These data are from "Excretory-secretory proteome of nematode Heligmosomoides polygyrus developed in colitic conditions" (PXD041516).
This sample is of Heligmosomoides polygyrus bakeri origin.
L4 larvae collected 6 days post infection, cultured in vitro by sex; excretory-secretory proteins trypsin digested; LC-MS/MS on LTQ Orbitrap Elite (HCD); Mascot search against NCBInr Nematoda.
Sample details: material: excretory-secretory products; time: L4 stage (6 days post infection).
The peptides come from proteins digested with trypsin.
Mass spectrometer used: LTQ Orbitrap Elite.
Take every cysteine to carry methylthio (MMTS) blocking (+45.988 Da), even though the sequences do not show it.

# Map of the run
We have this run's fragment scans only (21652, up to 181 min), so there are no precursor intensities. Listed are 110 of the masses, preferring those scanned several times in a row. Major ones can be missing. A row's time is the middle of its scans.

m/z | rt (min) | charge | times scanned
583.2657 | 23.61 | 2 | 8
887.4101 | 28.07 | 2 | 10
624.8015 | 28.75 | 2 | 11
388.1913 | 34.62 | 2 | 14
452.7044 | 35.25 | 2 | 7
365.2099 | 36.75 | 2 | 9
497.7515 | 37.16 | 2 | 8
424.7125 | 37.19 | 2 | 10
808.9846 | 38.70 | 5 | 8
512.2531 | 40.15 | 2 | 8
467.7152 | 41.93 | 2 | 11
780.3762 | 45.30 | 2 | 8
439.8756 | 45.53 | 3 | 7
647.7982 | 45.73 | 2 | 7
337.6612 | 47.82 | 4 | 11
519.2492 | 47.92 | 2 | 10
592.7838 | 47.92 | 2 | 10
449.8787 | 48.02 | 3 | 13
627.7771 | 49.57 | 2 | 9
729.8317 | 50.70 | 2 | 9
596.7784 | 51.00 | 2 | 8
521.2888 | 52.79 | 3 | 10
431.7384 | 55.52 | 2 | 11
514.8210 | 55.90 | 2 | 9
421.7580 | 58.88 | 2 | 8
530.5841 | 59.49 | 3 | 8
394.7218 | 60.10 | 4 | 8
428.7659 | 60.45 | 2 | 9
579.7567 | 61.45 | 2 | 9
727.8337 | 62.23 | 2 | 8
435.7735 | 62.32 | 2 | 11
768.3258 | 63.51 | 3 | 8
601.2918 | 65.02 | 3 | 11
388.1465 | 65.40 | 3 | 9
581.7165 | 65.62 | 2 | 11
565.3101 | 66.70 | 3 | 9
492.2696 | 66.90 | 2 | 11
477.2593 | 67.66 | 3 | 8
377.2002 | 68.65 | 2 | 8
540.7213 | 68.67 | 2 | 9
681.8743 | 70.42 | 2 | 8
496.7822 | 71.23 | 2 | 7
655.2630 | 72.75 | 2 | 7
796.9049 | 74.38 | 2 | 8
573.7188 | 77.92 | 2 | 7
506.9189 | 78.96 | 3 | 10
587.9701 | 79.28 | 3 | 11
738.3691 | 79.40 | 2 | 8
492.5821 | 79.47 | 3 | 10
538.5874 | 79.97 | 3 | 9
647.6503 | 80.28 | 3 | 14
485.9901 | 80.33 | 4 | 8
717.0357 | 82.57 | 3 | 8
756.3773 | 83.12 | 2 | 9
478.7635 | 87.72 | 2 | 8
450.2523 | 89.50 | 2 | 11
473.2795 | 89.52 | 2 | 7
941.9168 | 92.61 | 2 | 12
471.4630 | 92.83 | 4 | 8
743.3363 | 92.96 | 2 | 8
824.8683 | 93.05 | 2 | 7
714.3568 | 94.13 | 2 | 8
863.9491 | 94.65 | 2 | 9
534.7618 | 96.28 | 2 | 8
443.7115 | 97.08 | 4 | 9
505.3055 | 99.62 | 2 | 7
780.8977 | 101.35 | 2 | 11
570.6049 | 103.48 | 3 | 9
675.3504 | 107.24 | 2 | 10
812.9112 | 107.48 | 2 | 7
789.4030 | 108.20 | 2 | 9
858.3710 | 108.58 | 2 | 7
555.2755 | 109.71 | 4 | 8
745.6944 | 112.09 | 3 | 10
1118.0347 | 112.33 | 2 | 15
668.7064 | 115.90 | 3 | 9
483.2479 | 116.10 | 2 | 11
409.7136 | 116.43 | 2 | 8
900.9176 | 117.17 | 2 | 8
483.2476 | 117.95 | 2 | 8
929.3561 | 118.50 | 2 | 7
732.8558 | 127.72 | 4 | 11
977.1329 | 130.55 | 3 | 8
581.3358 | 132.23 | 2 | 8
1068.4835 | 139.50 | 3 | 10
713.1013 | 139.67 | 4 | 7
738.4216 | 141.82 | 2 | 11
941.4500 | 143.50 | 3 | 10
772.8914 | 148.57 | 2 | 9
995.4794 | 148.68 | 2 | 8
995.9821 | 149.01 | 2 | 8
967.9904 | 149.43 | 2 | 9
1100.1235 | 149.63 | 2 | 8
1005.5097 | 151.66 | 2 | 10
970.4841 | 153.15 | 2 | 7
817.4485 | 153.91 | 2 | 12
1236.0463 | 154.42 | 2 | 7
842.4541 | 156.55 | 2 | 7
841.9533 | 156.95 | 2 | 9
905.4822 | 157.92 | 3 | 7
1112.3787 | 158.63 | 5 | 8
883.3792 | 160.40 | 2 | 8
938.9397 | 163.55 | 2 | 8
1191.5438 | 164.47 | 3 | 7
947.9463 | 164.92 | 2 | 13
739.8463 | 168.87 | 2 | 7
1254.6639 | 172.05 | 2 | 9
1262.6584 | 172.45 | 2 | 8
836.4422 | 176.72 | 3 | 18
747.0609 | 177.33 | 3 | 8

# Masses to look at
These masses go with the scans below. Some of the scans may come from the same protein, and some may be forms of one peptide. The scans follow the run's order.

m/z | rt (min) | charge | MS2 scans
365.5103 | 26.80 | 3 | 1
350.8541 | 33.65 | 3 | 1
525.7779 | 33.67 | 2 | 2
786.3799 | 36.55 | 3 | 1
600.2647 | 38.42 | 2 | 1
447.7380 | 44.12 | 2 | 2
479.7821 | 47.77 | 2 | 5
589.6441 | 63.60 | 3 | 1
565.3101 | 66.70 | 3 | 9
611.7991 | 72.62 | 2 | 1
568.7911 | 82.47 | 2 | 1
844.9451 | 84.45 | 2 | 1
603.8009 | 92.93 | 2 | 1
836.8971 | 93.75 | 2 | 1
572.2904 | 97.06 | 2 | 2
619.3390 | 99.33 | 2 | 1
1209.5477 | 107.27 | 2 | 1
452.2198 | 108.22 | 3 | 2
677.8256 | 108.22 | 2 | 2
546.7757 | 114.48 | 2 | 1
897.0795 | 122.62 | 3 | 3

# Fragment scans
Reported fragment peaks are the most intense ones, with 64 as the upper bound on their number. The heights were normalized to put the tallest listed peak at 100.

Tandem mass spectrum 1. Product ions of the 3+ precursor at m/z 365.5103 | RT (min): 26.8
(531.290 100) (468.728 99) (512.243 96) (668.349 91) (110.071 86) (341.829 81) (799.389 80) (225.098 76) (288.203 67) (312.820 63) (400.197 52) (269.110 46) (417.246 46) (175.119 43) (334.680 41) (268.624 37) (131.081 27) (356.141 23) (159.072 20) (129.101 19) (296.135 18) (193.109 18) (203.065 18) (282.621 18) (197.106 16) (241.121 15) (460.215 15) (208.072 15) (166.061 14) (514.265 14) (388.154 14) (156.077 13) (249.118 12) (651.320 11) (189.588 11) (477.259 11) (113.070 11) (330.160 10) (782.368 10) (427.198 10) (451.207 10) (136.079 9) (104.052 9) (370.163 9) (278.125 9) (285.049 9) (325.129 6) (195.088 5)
Likeliest peptide: ASHMHNELR, confident
From: Venom allergen/ancylostoma secreted protein-like 6 (G4XWX3)
Peak assignments: 104.052 is imm M, 110.071 is imm H, 131.081 is a2, 175.119 is y1, 225.098 is internal-SH, 278.125 is b3-H2O, 282.621 is b5++, 288.203 is y2, 296.135 is b3, 312.820 is y7+++, 334.680 is y5++, 341.829 is y8+++, 356.141 is internal-SHM, 400.197 is y6++, 417.246 is y3, 460.215 is y7-NH3++, 468.728 is y7++, 512.243 is y8++, 514.265 is y4-NH3, 531.290 is y4, 651.320 is y5-NH3, 668.349 is y5, 782.368 is y6-NH3, 799.389 is y6

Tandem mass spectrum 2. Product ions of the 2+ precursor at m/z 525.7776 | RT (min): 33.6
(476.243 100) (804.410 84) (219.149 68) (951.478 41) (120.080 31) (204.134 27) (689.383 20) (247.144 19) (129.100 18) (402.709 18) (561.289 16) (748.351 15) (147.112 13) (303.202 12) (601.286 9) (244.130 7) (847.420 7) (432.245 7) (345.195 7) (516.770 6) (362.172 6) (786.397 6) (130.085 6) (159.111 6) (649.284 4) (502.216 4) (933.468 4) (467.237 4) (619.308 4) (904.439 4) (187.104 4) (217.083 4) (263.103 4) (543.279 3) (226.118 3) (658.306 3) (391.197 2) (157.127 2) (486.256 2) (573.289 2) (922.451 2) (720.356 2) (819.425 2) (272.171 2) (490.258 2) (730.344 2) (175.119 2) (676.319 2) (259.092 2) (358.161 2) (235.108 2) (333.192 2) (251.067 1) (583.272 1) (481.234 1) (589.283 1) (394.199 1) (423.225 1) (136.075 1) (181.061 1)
Likeliest peptide: VFDKEEVGK, confident
From: EF-hand domain-containing protein (HPBE_LOCUS20847, A0A183GES0)
Peak assignments: 120.080 is imm F, 130.085 is y1-NH3, 147.112 is y1, 204.134 is y2, 219.149 is a2, 235.108 is internal-FD-CO, 244.130 is internal-DK, 247.144 is b2, 259.092 is internal-EE, 263.103 is internal-FD, 303.202 is y3, 345.195 is y6++, 358.161 is internal-EEV, 362.172 is b3, 391.197 is internal-FDK, 394.199 is y7-NH3++, 402.709 is y7++, 432.245 is y4, 467.237 is y8-H2O++, 476.243 is y8++, 486.256 is internal-KEEV, 502.216 is internal-DKEE, 516.770 is parent-H2O++, 543.279 is y5-H2O, 561.289 is y5, 619.308 is b5, 689.383 is y6, 720.356 is a6, 730.344 is b6-H2O, 748.351 is b6, 786.397 is y7-H2O, 804.410 is y7, 819.425 is a7, 847.420 is b7, 904.439 is b8, 933.468 is y8-H2O, 951.478 is y8

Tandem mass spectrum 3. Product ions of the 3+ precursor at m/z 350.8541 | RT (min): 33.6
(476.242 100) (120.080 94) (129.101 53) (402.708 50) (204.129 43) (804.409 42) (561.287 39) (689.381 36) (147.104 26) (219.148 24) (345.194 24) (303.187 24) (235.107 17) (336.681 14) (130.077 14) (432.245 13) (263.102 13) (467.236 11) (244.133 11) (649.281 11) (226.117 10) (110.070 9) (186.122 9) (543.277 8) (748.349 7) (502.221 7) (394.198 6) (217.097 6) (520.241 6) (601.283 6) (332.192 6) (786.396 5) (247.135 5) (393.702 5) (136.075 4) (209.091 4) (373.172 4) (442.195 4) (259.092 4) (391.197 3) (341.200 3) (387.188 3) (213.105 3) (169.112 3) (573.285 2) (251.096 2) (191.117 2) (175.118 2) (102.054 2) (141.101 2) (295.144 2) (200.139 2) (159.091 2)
The same neutral mass as scan 2, in a different charge state and at about the same time. The peaks in common include scan 2's b6, y4, y5, y6, y6++, y7, y7++ and y8++.
Likeliest peptide: VFDKEEVGK, confident
From: EF-hand domain-containing protein (HPBE_LOCUS20847, A0A183GES0)
Peak assignments: 102.054 is imm E, 120.080 is imm F, 129.101 is y1-H2O, 186.122 is y2-H2O, 219.148 is a2, 235.107 is internal-FD-CO, 259.092 is internal-EE, 263.102 is internal-FD, 336.681 is y6-NH3++, 345.194 is y6++, 373.172 is internal-DKE, 387.188 is internal-KEE, 391.197 is internal-FDK, 393.702 is y7-H2O++, 394.198 is y7-NH3++, 402.708 is y7++, 432.245 is y4, 467.236 is y8-H2O++, 476.242 is y8++, 520.241 is internal-FDKE, 543.277 is y5-H2O, 561.287 is y5, 689.381 is y6, 748.349 is b6, 786.396 is y7-H2O, 804.409 is y7

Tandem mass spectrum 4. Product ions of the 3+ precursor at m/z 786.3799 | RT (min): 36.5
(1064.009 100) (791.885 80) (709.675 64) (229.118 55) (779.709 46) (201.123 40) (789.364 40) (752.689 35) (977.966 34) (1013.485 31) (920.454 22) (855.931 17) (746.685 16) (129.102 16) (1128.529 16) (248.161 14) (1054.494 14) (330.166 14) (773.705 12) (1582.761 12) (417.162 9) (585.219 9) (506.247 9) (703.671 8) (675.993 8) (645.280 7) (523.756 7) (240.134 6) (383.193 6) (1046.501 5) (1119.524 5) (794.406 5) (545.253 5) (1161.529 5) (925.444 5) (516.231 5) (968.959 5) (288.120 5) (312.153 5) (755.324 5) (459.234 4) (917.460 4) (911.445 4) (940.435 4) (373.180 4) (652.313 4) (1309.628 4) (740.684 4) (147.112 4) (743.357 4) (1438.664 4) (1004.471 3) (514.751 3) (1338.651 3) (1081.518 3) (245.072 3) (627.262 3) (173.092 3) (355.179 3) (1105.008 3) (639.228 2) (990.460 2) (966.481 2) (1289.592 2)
Likeliest peptide: VETADEKPPVQDEKPADEETK picked at isotope +2, confident
From: BAG domain-containing protein (HPBE_LOCUS782, A0A183F3N9)
Peak assignments: 129.102 is y1-H2O, 147.112 is y1, 173.092 is internal-TA, 201.123 is a2, 229.118 is b2, 248.161 is y2, 288.120 is internal-TAD, 312.153 is b3-H2O, 330.166 is b3, 383.193 is b4-H2O, 417.162 is internal-ETAD, 459.234 is y8++, 506.247 is y4, 514.751 is y9-H2O++, 516.231 is b5, 523.756 is y9++, 627.262 is b6-H2O, 675.993 is y18+++, 709.675 is y19+++, 743.357 is y13++, 752.689 is y20+++, 779.709 is parent-H2O+++, 789.364 is y7, 791.885 is y14++, 855.931 is y15++, 911.445 is y16-H2O++, 917.460 is y8, 920.454 is y16++, 925.444 is b17++, 968.959 is y17-H2O++, 977.966 is y17++, 1004.471 is y18-H2O++, 1013.485 is y18++, 1046.501 is y9, 1054.494 is b19++, 1064.009 is y19++, 1105.008 is b20++, 1119.524 is y20-H2O++, 1128.529 is y20++, 1161.529 is y10, 1289.592 is y11, 1309.628 is b12, 1438.664 is b13, 1582.761 is y14

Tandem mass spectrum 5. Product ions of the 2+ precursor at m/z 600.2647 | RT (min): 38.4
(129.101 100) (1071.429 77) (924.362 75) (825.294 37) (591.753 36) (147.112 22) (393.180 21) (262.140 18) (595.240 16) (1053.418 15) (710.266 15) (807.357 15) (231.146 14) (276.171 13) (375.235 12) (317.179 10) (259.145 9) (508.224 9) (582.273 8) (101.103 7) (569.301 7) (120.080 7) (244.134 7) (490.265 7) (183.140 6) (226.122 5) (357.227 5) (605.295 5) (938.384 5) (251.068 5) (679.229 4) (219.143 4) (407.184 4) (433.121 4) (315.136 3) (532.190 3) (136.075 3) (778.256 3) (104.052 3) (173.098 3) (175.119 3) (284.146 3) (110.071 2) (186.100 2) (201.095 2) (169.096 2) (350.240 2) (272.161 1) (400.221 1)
Likeliest peptide: KFVDDSDMDK, confident
From: Venom allergen/ancylostoma secreted protein-like 6 (G4XWX3)
Peak assignments: 104.052 is imm M, 120.080 is imm F, 129.101 is y1-H2O, 147.112 is y1, 259.145 is b2-NH3, 262.140 is y2, 276.171 is b2, 357.227 is b3-H2O, 375.235 is b3, 393.180 is y3, 433.121 is internal-DDSD, 490.265 is b4, 591.753 is parent-NH3++, 595.240 is y5, 605.295 is b5, 710.266 is y6, 807.357 is b7, 825.294 is y7, 924.362 is y8, 938.384 is b8, 1053.418 is b9, 1071.429 is y9

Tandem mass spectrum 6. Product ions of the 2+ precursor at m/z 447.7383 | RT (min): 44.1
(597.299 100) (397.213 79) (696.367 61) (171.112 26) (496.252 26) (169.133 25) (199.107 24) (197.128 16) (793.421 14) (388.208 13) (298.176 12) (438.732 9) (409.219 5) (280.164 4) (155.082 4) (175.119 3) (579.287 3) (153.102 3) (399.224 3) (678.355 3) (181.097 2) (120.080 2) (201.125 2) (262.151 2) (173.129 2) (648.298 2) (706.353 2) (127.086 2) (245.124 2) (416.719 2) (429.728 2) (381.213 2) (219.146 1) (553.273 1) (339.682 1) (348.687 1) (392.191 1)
Likeliest peptide: TPVTSFSR, confident
From: Venom allergen/ancylostoma secreted protein-like 6 (G4XWX3)
Peak assignments: 120.080 is imm F, 169.133 is internal-PV-CO, 171.112 is a2, 173.129 is internal-VT-CO, 175.119 is y1, 181.097 is b2-H2O, 197.128 is internal-PV, 199.107 is b2, 201.125 is internal-VT, 245.124 is y2-NH3, 262.151 is y2, 280.164 is b3-H2O, 298.176 is b3, 339.682 is y6-H2O++, 348.687 is y6++, 381.213 is b4-H2O, 388.208 is y7-H2O++, 392.191 is y3-NH3, 397.213 is y7++, 399.224 is b4, 409.219 is y3, 438.732 is parent-H2O++, 496.252 is y4, 579.287 is y5-H2O, 597.299 is y5, 678.355 is y6-H2O, 696.367 is y6, 793.421 is y7

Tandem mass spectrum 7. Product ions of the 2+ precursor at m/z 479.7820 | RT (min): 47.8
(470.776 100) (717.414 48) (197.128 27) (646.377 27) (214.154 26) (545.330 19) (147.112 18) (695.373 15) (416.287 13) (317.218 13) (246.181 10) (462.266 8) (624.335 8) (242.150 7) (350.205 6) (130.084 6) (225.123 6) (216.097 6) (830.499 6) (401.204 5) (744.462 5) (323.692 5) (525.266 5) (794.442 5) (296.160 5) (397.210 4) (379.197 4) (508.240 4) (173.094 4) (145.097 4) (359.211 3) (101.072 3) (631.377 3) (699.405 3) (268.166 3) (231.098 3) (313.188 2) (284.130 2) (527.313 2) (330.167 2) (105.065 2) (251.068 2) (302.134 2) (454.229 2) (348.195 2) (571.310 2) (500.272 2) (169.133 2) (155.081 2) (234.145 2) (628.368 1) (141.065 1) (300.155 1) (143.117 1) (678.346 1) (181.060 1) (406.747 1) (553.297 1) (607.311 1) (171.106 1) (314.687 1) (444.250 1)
Likeliest peptide: QLAKLEEK, unlikely
From: Cytoplasmic FMR1-interacting protein (HPBE_LOCUS11517, A0A3P7ZF51), if the peptide is right
Peak assignments: 101.072 is a1, 130.084 is y1-NH3, 147.112 is y1, 214.154 is a2, 225.123 is b2-NH3, 242.150 is b2, 296.160 is b3-NH3, 313.188 is b3, 314.687 is y5-H2O++, 323.692 is y5++, 350.205 is y6-H2O++, 359.211 is y6++, 406.747 is y7-H2O++, 470.776 is parent-H2O++, 500.272 is y4-H2O, 628.368 is y5-H2O, 646.377 is y5, 699.405 is y6-H2O, 717.414 is y6, 794.442 is b7-H2O, 830.499 is y7

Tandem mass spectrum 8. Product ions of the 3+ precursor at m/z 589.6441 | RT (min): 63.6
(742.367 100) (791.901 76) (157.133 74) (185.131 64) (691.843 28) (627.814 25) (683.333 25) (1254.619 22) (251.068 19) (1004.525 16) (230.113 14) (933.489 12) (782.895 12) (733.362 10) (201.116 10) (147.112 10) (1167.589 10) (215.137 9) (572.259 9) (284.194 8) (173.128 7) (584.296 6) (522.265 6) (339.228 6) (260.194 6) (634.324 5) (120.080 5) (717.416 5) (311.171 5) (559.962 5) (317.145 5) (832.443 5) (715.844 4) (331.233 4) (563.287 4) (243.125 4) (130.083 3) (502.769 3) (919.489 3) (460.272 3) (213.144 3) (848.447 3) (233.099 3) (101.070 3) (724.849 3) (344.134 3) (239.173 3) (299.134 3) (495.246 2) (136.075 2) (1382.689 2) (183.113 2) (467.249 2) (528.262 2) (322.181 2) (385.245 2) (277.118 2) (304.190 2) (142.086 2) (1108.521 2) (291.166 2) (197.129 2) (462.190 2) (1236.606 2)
Likeliest peptide: ALVTQSYATDKEEALK, confident
From: Venom allergen/ancylostoma secreted protein-like 6 (G4XWX3)
Peak assignments: 101.070 is imm Q, 136.075 is imm Y, 147.112 is y1, 157.133 is a2, 185.131 is b2, 230.113 is internal-TQ, 260.194 is y2, 284.194 is b3, 299.134 is internal-TQS-H2O, 317.145 is internal-TQS, 331.233 is y3, 385.245 is b4, 460.272 is y4, 467.249 is y8++, 495.246 is y13+++, 502.769 is y9++, 584.296 is y10++, 627.814 is y11++, 683.333 is y12-NH3++, 691.843 is y12++, 717.416 is y6, 733.362 is y13-H2O++, 742.367 is y13++, 782.895 is y14-H2O++, 791.901 is y14++, 832.443 is y7, 848.447 is y15++, 933.489 is y8, 1004.525 is y9, 1167.589 is y10, 1236.606 is y11-H2O, 1254.619 is y11, 1382.689 is y12

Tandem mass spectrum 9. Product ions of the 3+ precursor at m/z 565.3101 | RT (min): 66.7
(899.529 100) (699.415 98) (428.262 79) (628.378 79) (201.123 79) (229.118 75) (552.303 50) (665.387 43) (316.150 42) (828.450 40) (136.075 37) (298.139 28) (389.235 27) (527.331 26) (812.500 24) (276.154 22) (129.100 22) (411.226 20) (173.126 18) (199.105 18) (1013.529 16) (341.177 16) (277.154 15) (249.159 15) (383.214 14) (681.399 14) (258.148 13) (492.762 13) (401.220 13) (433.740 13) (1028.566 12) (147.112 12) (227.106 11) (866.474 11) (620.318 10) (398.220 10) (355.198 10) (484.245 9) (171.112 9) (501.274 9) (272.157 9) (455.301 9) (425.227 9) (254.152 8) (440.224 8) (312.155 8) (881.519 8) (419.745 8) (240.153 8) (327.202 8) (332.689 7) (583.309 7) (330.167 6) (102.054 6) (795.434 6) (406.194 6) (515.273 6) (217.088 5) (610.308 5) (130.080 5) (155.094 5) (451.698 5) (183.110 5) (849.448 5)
Likeliest peptide: no peptide assigned

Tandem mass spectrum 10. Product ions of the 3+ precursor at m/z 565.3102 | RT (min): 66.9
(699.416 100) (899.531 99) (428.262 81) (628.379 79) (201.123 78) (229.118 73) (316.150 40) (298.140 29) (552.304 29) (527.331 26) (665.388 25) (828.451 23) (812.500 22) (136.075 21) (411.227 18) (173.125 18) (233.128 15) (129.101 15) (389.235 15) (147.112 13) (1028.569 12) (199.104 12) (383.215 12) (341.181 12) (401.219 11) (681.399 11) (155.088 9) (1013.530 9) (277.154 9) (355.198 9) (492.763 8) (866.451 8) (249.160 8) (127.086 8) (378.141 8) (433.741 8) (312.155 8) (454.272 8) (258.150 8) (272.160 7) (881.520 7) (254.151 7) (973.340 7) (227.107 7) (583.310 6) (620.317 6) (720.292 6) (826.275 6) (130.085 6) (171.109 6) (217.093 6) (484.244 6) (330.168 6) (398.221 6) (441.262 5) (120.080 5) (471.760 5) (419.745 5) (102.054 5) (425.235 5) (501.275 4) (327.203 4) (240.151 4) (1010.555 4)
Likeliest peptide: no reliable match

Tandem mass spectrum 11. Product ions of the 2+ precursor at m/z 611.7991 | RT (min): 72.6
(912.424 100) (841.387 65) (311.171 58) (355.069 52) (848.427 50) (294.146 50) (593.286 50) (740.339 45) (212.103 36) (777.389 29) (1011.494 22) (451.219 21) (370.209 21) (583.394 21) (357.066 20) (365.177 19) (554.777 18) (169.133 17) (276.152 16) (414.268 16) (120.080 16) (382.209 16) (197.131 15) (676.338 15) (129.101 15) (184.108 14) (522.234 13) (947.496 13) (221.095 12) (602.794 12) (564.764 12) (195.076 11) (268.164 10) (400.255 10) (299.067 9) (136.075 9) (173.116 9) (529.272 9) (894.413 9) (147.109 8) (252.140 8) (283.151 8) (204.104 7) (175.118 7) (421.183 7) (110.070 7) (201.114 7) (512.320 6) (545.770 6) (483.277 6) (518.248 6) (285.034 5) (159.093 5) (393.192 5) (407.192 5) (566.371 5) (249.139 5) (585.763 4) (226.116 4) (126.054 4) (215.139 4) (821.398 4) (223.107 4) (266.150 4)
Likeliest peptide: NPVATFAEM[+15.9949]AR, confident
From: Venom allergen/ancylostoma secreted protein-like 6 (G4XWX3)
Peak assignments: 120.080 is imm F, 169.133 is internal-PV-CO, 175.118 is y1, 184.108 is a2, 195.076 is b2-NH3, 197.131 is internal-PV, 212.103 is b2, 268.164 is internal-PVA, 294.146 is b3-NH3, 311.171 is b3, 382.209 is b4, 393.192 is y3, 522.234 is y4, 529.272 is y5-CH4SO, 545.770 is y10-H2O++, 554.777 is y10++, 602.794 is parent-H2O++, 676.338 is y6-CH4SO, 740.339 is y6, 777.389 is y7-CH4SO, 841.387 is y7, 848.427 is y8-CH4SO, 894.413 is y8-H2O, 912.424 is y8, 947.496 is y9-CH4SO, 1011.494 is y9

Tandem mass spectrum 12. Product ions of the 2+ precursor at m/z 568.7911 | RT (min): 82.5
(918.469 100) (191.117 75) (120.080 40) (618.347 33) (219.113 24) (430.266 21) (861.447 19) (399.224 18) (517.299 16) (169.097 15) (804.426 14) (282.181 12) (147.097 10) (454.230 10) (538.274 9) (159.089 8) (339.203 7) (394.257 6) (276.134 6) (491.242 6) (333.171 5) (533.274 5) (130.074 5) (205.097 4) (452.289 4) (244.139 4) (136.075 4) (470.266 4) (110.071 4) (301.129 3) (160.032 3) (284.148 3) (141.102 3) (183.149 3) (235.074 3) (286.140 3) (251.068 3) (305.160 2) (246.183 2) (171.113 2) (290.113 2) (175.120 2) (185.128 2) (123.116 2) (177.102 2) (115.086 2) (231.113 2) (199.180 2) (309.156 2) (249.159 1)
Likeliest peptide: AFGGWTSPSVK, confident
From: Lysozyme-3 (lys-3, G3C8W3)
Peak assignments: 120.080 is imm F, 177.102 is internal-FG-CO, 191.117 is a2, 205.097 is internal-FG, 219.113 is b2, 246.183 is y2, 276.134 is b3, 286.140 is internal-TSP, 301.129 is internal-GGW, 430.266 is y4, 517.299 is y5, 533.274 is y10++, 618.347 is y6, 804.426 is y7, 861.447 is y8, 918.469 is y9

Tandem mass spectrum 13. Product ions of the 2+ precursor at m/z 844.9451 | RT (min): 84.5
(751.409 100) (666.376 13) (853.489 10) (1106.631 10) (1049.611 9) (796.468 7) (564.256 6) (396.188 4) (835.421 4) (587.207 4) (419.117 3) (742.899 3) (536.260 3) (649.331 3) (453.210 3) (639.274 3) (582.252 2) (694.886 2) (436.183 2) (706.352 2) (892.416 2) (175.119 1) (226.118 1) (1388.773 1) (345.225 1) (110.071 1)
Likeliest peptide: no peptide assigned

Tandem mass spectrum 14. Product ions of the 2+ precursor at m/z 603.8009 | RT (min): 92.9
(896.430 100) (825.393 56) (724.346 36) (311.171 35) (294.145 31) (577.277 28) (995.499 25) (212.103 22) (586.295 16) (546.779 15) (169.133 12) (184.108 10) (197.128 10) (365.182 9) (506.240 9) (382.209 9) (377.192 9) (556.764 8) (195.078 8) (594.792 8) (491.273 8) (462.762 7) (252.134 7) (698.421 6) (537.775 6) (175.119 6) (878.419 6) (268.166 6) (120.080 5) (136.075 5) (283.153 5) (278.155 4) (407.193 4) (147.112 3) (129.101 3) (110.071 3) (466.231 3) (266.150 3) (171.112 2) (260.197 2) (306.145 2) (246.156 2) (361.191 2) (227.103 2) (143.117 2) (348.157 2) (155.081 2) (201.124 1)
Relative to scan 11, this peptide measures about 16.00 Da lighter. The peaks in common include scan 11's b2, b3, b4 and y1. Moved by the same mass: scan 11's y4 to 506.240, y6 to 724.346, y7 to 825.393, y8 to 896.430, y9 to 995.499.
Likeliest peptide: NPVATFAEMAR, confident
From: Venom allergen/ancylostoma secreted protein-like 6 (G4XWX3)
Peak assignments: 120.080 is imm F, 143.117 is internal-VA-CO, 169.133 is internal-PV-CO, 171.112 is internal-VA, 175.119 is y1, 184.108 is a2, 195.078 is b2-NH3, 197.128 is internal-PV, 212.103 is b2, 246.156 is y2, 268.166 is internal-PVA, 294.145 is b3-NH3, 311.171 is b3, 348.157 is internal-FAE, 365.182 is b4-NH3, 382.209 is b4, 466.231 is b5-NH3, 506.240 is y4, 537.775 is y10-H2O++, 546.779 is y10++, 577.277 is y5, 594.792 is parent-H2O++, 724.346 is y6, 825.393 is y7, 878.419 is y8-H2O, 896.430 is y8, 995.499 is y9

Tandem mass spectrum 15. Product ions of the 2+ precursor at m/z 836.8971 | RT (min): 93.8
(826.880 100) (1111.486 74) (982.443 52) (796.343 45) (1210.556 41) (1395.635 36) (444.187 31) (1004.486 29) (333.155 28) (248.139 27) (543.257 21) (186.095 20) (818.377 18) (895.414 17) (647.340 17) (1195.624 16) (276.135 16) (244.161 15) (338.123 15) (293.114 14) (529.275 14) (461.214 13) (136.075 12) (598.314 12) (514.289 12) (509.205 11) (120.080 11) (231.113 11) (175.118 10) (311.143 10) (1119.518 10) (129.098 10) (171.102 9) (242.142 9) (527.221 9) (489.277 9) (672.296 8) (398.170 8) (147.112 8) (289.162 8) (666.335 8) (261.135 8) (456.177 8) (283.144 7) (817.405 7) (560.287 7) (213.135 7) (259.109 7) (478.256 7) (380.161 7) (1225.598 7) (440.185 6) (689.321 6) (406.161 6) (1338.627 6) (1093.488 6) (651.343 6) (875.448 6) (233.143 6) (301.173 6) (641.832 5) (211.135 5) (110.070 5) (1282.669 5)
Likeliest peptide: QFGQVESVCGTTVNR picked at isotope +2, probable
From: Lysozyme-3 (lys-3, G3C8W3)
Peak assignments: 120.080 is imm F, 175.118 is y1, 248.139 is a2, 259.109 is b2-NH3, 276.135 is b2, 289.162 is y2, 333.155 is b3, 444.187 is b4-NH3, 461.214 is b4, 489.277 is y4, 543.257 is b5-NH3, 560.287 is b5, 647.340 is y6, 672.296 is b6-NH3, 689.321 is b6, 796.343 is y7, 826.880 is parent-H2O++, 895.414 is y8, 982.443 is y9, 1093.488 is y10-H2O, 1111.486 is y10, 1210.556 is y11, 1338.627 is y12, 1395.635 is y13

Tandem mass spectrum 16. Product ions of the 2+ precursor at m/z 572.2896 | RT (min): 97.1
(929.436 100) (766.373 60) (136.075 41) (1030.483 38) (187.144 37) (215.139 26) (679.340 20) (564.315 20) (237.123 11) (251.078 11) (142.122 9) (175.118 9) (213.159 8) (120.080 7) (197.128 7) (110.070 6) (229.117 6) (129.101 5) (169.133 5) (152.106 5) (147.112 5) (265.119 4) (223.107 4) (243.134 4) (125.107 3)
Likeliest peptide: LTYSDFLER, confident
From: Venom allergen/ancylostoma secreted protein-like 6 (G4XWX3)
Peak assignments: 120.080 is imm F, 136.075 is imm Y, 175.118 is y1, 187.144 is a2, 197.128 is b2-H2O, 215.139 is b2, 237.123 is internal-TY-CO, 243.134 is internal-LE, 265.119 is internal-TY, 564.315 is y4, 679.340 is y5, 766.373 is y6, 929.436 is y7, 1030.483 is y8

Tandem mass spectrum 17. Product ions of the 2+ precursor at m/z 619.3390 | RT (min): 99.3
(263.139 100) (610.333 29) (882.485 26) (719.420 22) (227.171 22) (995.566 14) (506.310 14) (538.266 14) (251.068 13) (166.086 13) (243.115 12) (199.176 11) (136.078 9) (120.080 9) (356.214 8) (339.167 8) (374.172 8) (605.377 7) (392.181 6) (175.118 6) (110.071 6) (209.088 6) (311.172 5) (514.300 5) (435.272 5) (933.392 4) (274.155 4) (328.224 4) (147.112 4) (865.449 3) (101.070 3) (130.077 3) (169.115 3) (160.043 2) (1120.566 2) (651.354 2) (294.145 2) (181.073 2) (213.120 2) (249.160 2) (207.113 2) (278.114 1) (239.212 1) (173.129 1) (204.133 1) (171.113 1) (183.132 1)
Likeliest peptide: QNLYNVAFIR, confident
From: Lysozyme-3 (lys-3, G3C8W3)
Peak assignments: 101.070 is a1, 120.080 is imm F, 136.078 is imm Y, 175.118 is y1, 339.167 is b3-NH3, 435.272 is y3, 506.310 is y4, 605.377 is y5, 610.333 is parent-H2O++, 719.420 is y6, 865.449 is y7-NH3, 882.485 is y7, 995.566 is y8

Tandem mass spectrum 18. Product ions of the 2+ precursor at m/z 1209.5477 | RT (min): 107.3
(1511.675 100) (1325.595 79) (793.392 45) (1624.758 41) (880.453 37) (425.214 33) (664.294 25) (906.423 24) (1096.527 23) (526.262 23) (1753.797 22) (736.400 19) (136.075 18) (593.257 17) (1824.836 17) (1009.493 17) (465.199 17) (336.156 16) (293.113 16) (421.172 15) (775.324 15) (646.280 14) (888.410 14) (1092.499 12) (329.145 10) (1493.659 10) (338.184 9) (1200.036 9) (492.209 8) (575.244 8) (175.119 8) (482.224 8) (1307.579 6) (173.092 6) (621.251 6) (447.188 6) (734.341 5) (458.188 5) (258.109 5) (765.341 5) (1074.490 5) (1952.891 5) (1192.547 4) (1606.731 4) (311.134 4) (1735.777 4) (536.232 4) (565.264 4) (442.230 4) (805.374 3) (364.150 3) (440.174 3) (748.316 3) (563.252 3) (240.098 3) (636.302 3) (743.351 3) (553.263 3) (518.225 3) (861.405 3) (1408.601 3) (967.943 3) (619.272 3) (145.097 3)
Likeliest peptide: TAYEQAELWDNSESGPLTSYR picked at isotope +1, confident
From: Venom allergen/ancylostoma secreted protein-like 6 (G4XWX3)
Peak assignments: 136.075 is imm Y, 145.097 is a2, 173.092 is b2, 175.119 is y1, 240.098 is internal-EQ-H2O, 258.109 is internal-EQ, 293.113 is internal-YE, 311.134 is internal-EQA-H2O, 329.145 is internal-EQA, 336.156 is b3, 338.184 is y2, 364.150 is internal-AYE, 421.172 is internal-YEQ, 425.214 is y3, 442.230 is internal-QAEL, 447.188 is b4-H2O, 458.188 is internal-EQAE, 465.199 is b4, 492.209 is internal-AYEQ, 526.262 is y4, 565.264 is a5, 575.244 is b5-H2O, 593.257 is b5, 636.302 is a6, 646.280 is b6-H2O, 664.294 is b6, 736.400 is y6, 775.324 is b7-H2O, 880.453 is y8, 888.410 is b8-H2O, 906.423 is b8, 967.943 is y17-H2O++, 1009.493 is y9, 1074.490 is b9-H2O, 1092.499 is b9, 1096.527 is y10, 1200.036 is parent-H2O++, 1307.579 is y12-H2O, 1325.595 is y12, 1408.601 is b12, 1493.659 is y13-H2O, 1511.675 is y13, 1624.758 is y14, 1735.777 is y15-H2O, 1753.797 is y15, 1824.836 is y16, 1952.891 is y17

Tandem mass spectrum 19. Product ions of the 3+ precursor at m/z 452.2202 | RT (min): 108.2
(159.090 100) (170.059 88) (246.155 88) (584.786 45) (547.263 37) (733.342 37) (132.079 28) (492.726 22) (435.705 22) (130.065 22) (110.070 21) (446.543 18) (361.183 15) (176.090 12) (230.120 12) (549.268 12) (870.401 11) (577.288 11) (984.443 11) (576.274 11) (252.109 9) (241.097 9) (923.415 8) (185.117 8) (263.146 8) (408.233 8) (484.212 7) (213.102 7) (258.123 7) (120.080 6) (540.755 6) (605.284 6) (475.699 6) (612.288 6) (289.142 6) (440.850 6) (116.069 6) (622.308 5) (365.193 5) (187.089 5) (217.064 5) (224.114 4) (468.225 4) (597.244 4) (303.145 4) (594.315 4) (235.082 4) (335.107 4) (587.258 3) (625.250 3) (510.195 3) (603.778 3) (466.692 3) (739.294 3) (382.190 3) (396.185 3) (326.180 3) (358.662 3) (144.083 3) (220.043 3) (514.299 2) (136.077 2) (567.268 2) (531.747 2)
Likeliest peptide: WAINHWWDAR, confident
From: Venom allergen/ancylostoma secreted protein-like 6 (G4XWX3)
Peak assignments: 110.070 is imm H, 159.090 is imm W, 224.114 is internal-NH-CO, 246.155 is y2, 252.109 is internal-NH, 258.123 is b2, 303.145 is b5-NH3++, 358.662 is y5-NH3++, 361.183 is y3, 365.193 is internal-INH, 396.185 is b6-NH3++, 435.705 is y6++, 446.543 is parent-NH3+++, 468.225 is b4-NH3, 484.212 is y7-NH3++, 492.726 is y7++, 540.755 is y8-NH3++, 547.263 is y4, 549.268 is y8++, 576.274 is y9-NH3++, 584.786 is y9++, 594.315 is a5, 605.284 is b5-NH3, 622.308 is b5, 625.250 is internal-HWWD, 733.342 is y5, 870.401 is y6, 984.443 is y7

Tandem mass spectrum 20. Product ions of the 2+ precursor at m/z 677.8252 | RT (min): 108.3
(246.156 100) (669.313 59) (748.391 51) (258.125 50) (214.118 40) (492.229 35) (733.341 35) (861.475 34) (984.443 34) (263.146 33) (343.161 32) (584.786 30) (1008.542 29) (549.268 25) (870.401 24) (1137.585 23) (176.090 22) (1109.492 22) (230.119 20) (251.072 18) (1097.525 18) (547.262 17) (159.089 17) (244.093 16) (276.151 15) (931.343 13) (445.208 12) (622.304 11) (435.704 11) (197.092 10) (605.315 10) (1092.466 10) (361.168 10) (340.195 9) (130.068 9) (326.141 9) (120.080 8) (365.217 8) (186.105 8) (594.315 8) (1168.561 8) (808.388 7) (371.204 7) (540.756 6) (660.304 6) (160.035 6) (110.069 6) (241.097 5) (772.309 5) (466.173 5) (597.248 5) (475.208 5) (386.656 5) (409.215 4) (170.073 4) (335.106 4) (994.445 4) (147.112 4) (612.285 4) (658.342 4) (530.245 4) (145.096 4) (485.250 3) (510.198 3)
The same neutral mass as scan 19, in a different charge state and at about the same time. The peaks in common include that scan's y2, y4, y5, y6, y6++, y7, y8++ and y9++.
Likeliest peptide: WAINHWWDAR, confident
From: Venom allergen/ancylostoma secreted protein-like 6 (G4XWX3)
Peak assignments: 159.089 is imm W, 246.156 is y2, 258.125 is b2, 371.204 is b3, 435.704 is y6++, 485.250 is b4, 540.756 is y8-NH3++, 547.262 is y4, 549.268 is y8++, 584.786 is y9++, 594.315 is a5, 622.304 is b5, 669.313 is parent-NH3++, 733.341 is y5, 808.388 is b6, 870.401 is y6, 984.443 is y7, 1092.466 is b8-NH3, 1097.525 is y8, 1109.492 is b8, 1168.561 is y9

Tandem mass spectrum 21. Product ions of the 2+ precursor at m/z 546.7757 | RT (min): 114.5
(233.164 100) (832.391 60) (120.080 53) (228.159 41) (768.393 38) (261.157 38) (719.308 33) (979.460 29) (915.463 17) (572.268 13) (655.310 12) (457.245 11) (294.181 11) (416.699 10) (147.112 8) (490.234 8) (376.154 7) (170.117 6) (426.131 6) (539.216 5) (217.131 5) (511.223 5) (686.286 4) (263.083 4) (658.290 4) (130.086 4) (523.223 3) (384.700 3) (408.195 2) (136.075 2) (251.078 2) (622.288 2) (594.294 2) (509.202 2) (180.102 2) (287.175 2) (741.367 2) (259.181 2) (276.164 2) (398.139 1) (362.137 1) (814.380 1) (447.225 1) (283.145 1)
Likeliest peptide: LFIM[+15.9949]DYFK, confident
From: Venom allergen/ancylostoma secreted protein-like 6 (G4XWX3)
Peak assignments: 120.080 is imm F, 130.086 is y1-NH3, 136.075 is imm Y, 147.112 is y1, 233.164 is a2, 261.157 is b2, 294.181 is y2, 376.154 is internal-IM[+15.9949]D, 384.700 is y6-CH4SO++, 408.195 is internal-FIM[+15.9949], 416.699 is y6++, 426.131 is internal-M[+15.9949]DY, 457.245 is y3, 490.234 is y7++, 523.223 is internal-FIM[+15.9949]D, 539.216 is internal-IM[+15.9949]DY, 572.268 is y4, 655.310 is y5-CH4SO, 719.308 is y5, 768.393 is y6-CH4SO, 814.380 is y6-H2O, 832.391 is y6, 915.463 is y7-CH4SO, 979.460 is y7

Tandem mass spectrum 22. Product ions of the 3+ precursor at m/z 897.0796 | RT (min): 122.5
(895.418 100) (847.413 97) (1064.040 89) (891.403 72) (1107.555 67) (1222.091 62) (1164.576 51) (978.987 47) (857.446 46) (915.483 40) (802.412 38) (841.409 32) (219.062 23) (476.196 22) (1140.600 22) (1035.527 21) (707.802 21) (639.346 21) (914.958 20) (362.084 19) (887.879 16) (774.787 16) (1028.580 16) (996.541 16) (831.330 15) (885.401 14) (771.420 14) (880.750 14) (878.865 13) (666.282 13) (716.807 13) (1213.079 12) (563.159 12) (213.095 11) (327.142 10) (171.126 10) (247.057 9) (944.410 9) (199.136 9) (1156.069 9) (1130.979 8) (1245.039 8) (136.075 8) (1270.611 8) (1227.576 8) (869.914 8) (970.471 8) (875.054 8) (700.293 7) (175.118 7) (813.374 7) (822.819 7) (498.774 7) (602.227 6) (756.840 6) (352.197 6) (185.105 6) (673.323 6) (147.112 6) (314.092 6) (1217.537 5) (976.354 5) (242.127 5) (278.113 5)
Likeliest peptide: CPDNSGLQDGDREDILLYYSTLR, confident
From: Venom allergen/ancylostoma secreted protein-like 6 (G4XWX3)
Peak assignments: 136.075 is imm Y, 175.118 is y1, 219.062 is a2, 247.057 is b2, 362.084 is b3, 563.159 is b5, 639.346 is y5, 771.420 is y12++, 774.787 is b14++, 802.412 is y6, 822.819 is b15-NH3++, 831.330 is b15++, 847.413 is y22+++, 857.446 is y14++, 878.865 is b16-H2O++, 887.879 is b16++, 891.403 is parent-NH3+++, 914.958 is y15++, 944.410 is b17++, 970.471 is y16-NH3++, 976.354 is b9, 978.987 is y16++, 1028.580 is y8, 1035.527 is y17++, 1064.040 is y18++, 1107.555 is y19++, 1156.069 is y20-NH3++, 1164.576 is y20++, 1213.079 is y21-H2O++, 1222.091 is y21++, 1270.611 is y22++

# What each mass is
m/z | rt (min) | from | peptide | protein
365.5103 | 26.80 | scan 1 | ASHMHNELR | Venom allergen/ancylostoma secreted protein-like 6 (G4XWX3)
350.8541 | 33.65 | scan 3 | VFDKEEVGK | EF-hand domain-containing protein (A0A183GES0)
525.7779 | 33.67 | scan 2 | VFDKEEVGK | EF-hand domain-containing protein (A0A183GES0)
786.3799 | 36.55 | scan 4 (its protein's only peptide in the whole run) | VETADEKPPVQDEKPADEETK picked at isotope +2 | BAG domain-containing protein (A0A183F3N9) (rests on one peptide)
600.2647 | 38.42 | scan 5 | KFVDDSDMDK | Venom allergen/ancylostoma secreted protein-like 6 (G4XWX3)
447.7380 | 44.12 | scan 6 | TPVTSFSR | Venom allergen/ancylostoma secreted protein-like 6 (G4XWX3)
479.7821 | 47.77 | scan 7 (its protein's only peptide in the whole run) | QLAKLEEK (only a guess) | Cytoplasmic FMR1-interacting protein (A0A3P7ZF51), if the peptide is right (rests on one peptide)
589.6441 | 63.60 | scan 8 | ALVTQSYATDKEEALK | Venom allergen/ancylostoma secreted protein-like 6 (G4XWX3)
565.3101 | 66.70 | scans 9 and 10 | unassigned | -
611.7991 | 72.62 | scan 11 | NPVATFAEM[+15.9949]AR | Venom allergen/ancylostoma secreted protein-like 6 (G4XWX3)
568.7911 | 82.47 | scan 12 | AFGGWTSPSVK | lys-3
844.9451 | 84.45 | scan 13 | unassigned | -
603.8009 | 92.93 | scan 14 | NPVATFAEMAR | Venom allergen/ancylostoma secreted protein-like 6 (G4XWX3)
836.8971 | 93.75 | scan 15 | QFGQVESVCGTTVNR picked at isotope +2 | lys-3
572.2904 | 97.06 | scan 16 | LTYSDFLER | Venom allergen/ancylostoma secreted protein-like 6 (G4XWX3)
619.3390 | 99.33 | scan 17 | QNLYNVAFIR | lys-3
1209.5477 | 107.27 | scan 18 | TAYEQAELWDNSESGPLTSYR picked at isotope +1 | Venom allergen/ancylostoma secreted protein-like 6 (G4XWX3)
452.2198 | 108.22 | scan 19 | WAINHWWDAR | Venom allergen/ancylostoma secreted protein-like 6 (G4XWX3)
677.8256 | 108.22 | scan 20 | WAINHWWDAR | Venom allergen/ancylostoma secreted protein-like 6 (G4XWX3)
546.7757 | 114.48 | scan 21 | LFIM[+15.9949]DYFK | Venom allergen/ancylostoma secreted protein-like 6 (G4XWX3)
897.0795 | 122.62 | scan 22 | CPDNSGLQDGDREDILLYYSTLR | Venom allergen/ancylostoma secreted protein-like 6 (G4XWX3)

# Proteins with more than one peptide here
- Scans 1, 5, 6, 8, 11, 14, 16, 18, 19, 20, 21 and 22: 10 peptides of Venom allergen/ancylostoma secreted protein-like 6 (G4XWX3). These scans cover residues 23-53, 232-240, 265-294 and 308-362 of its 417 residues.
- Scans 12, 15 and 17: 3 peptides of Lysozyme-3 (lys-3, G3C8W3). These scans cover residues 54-63 and 207-232 of its 274 residues.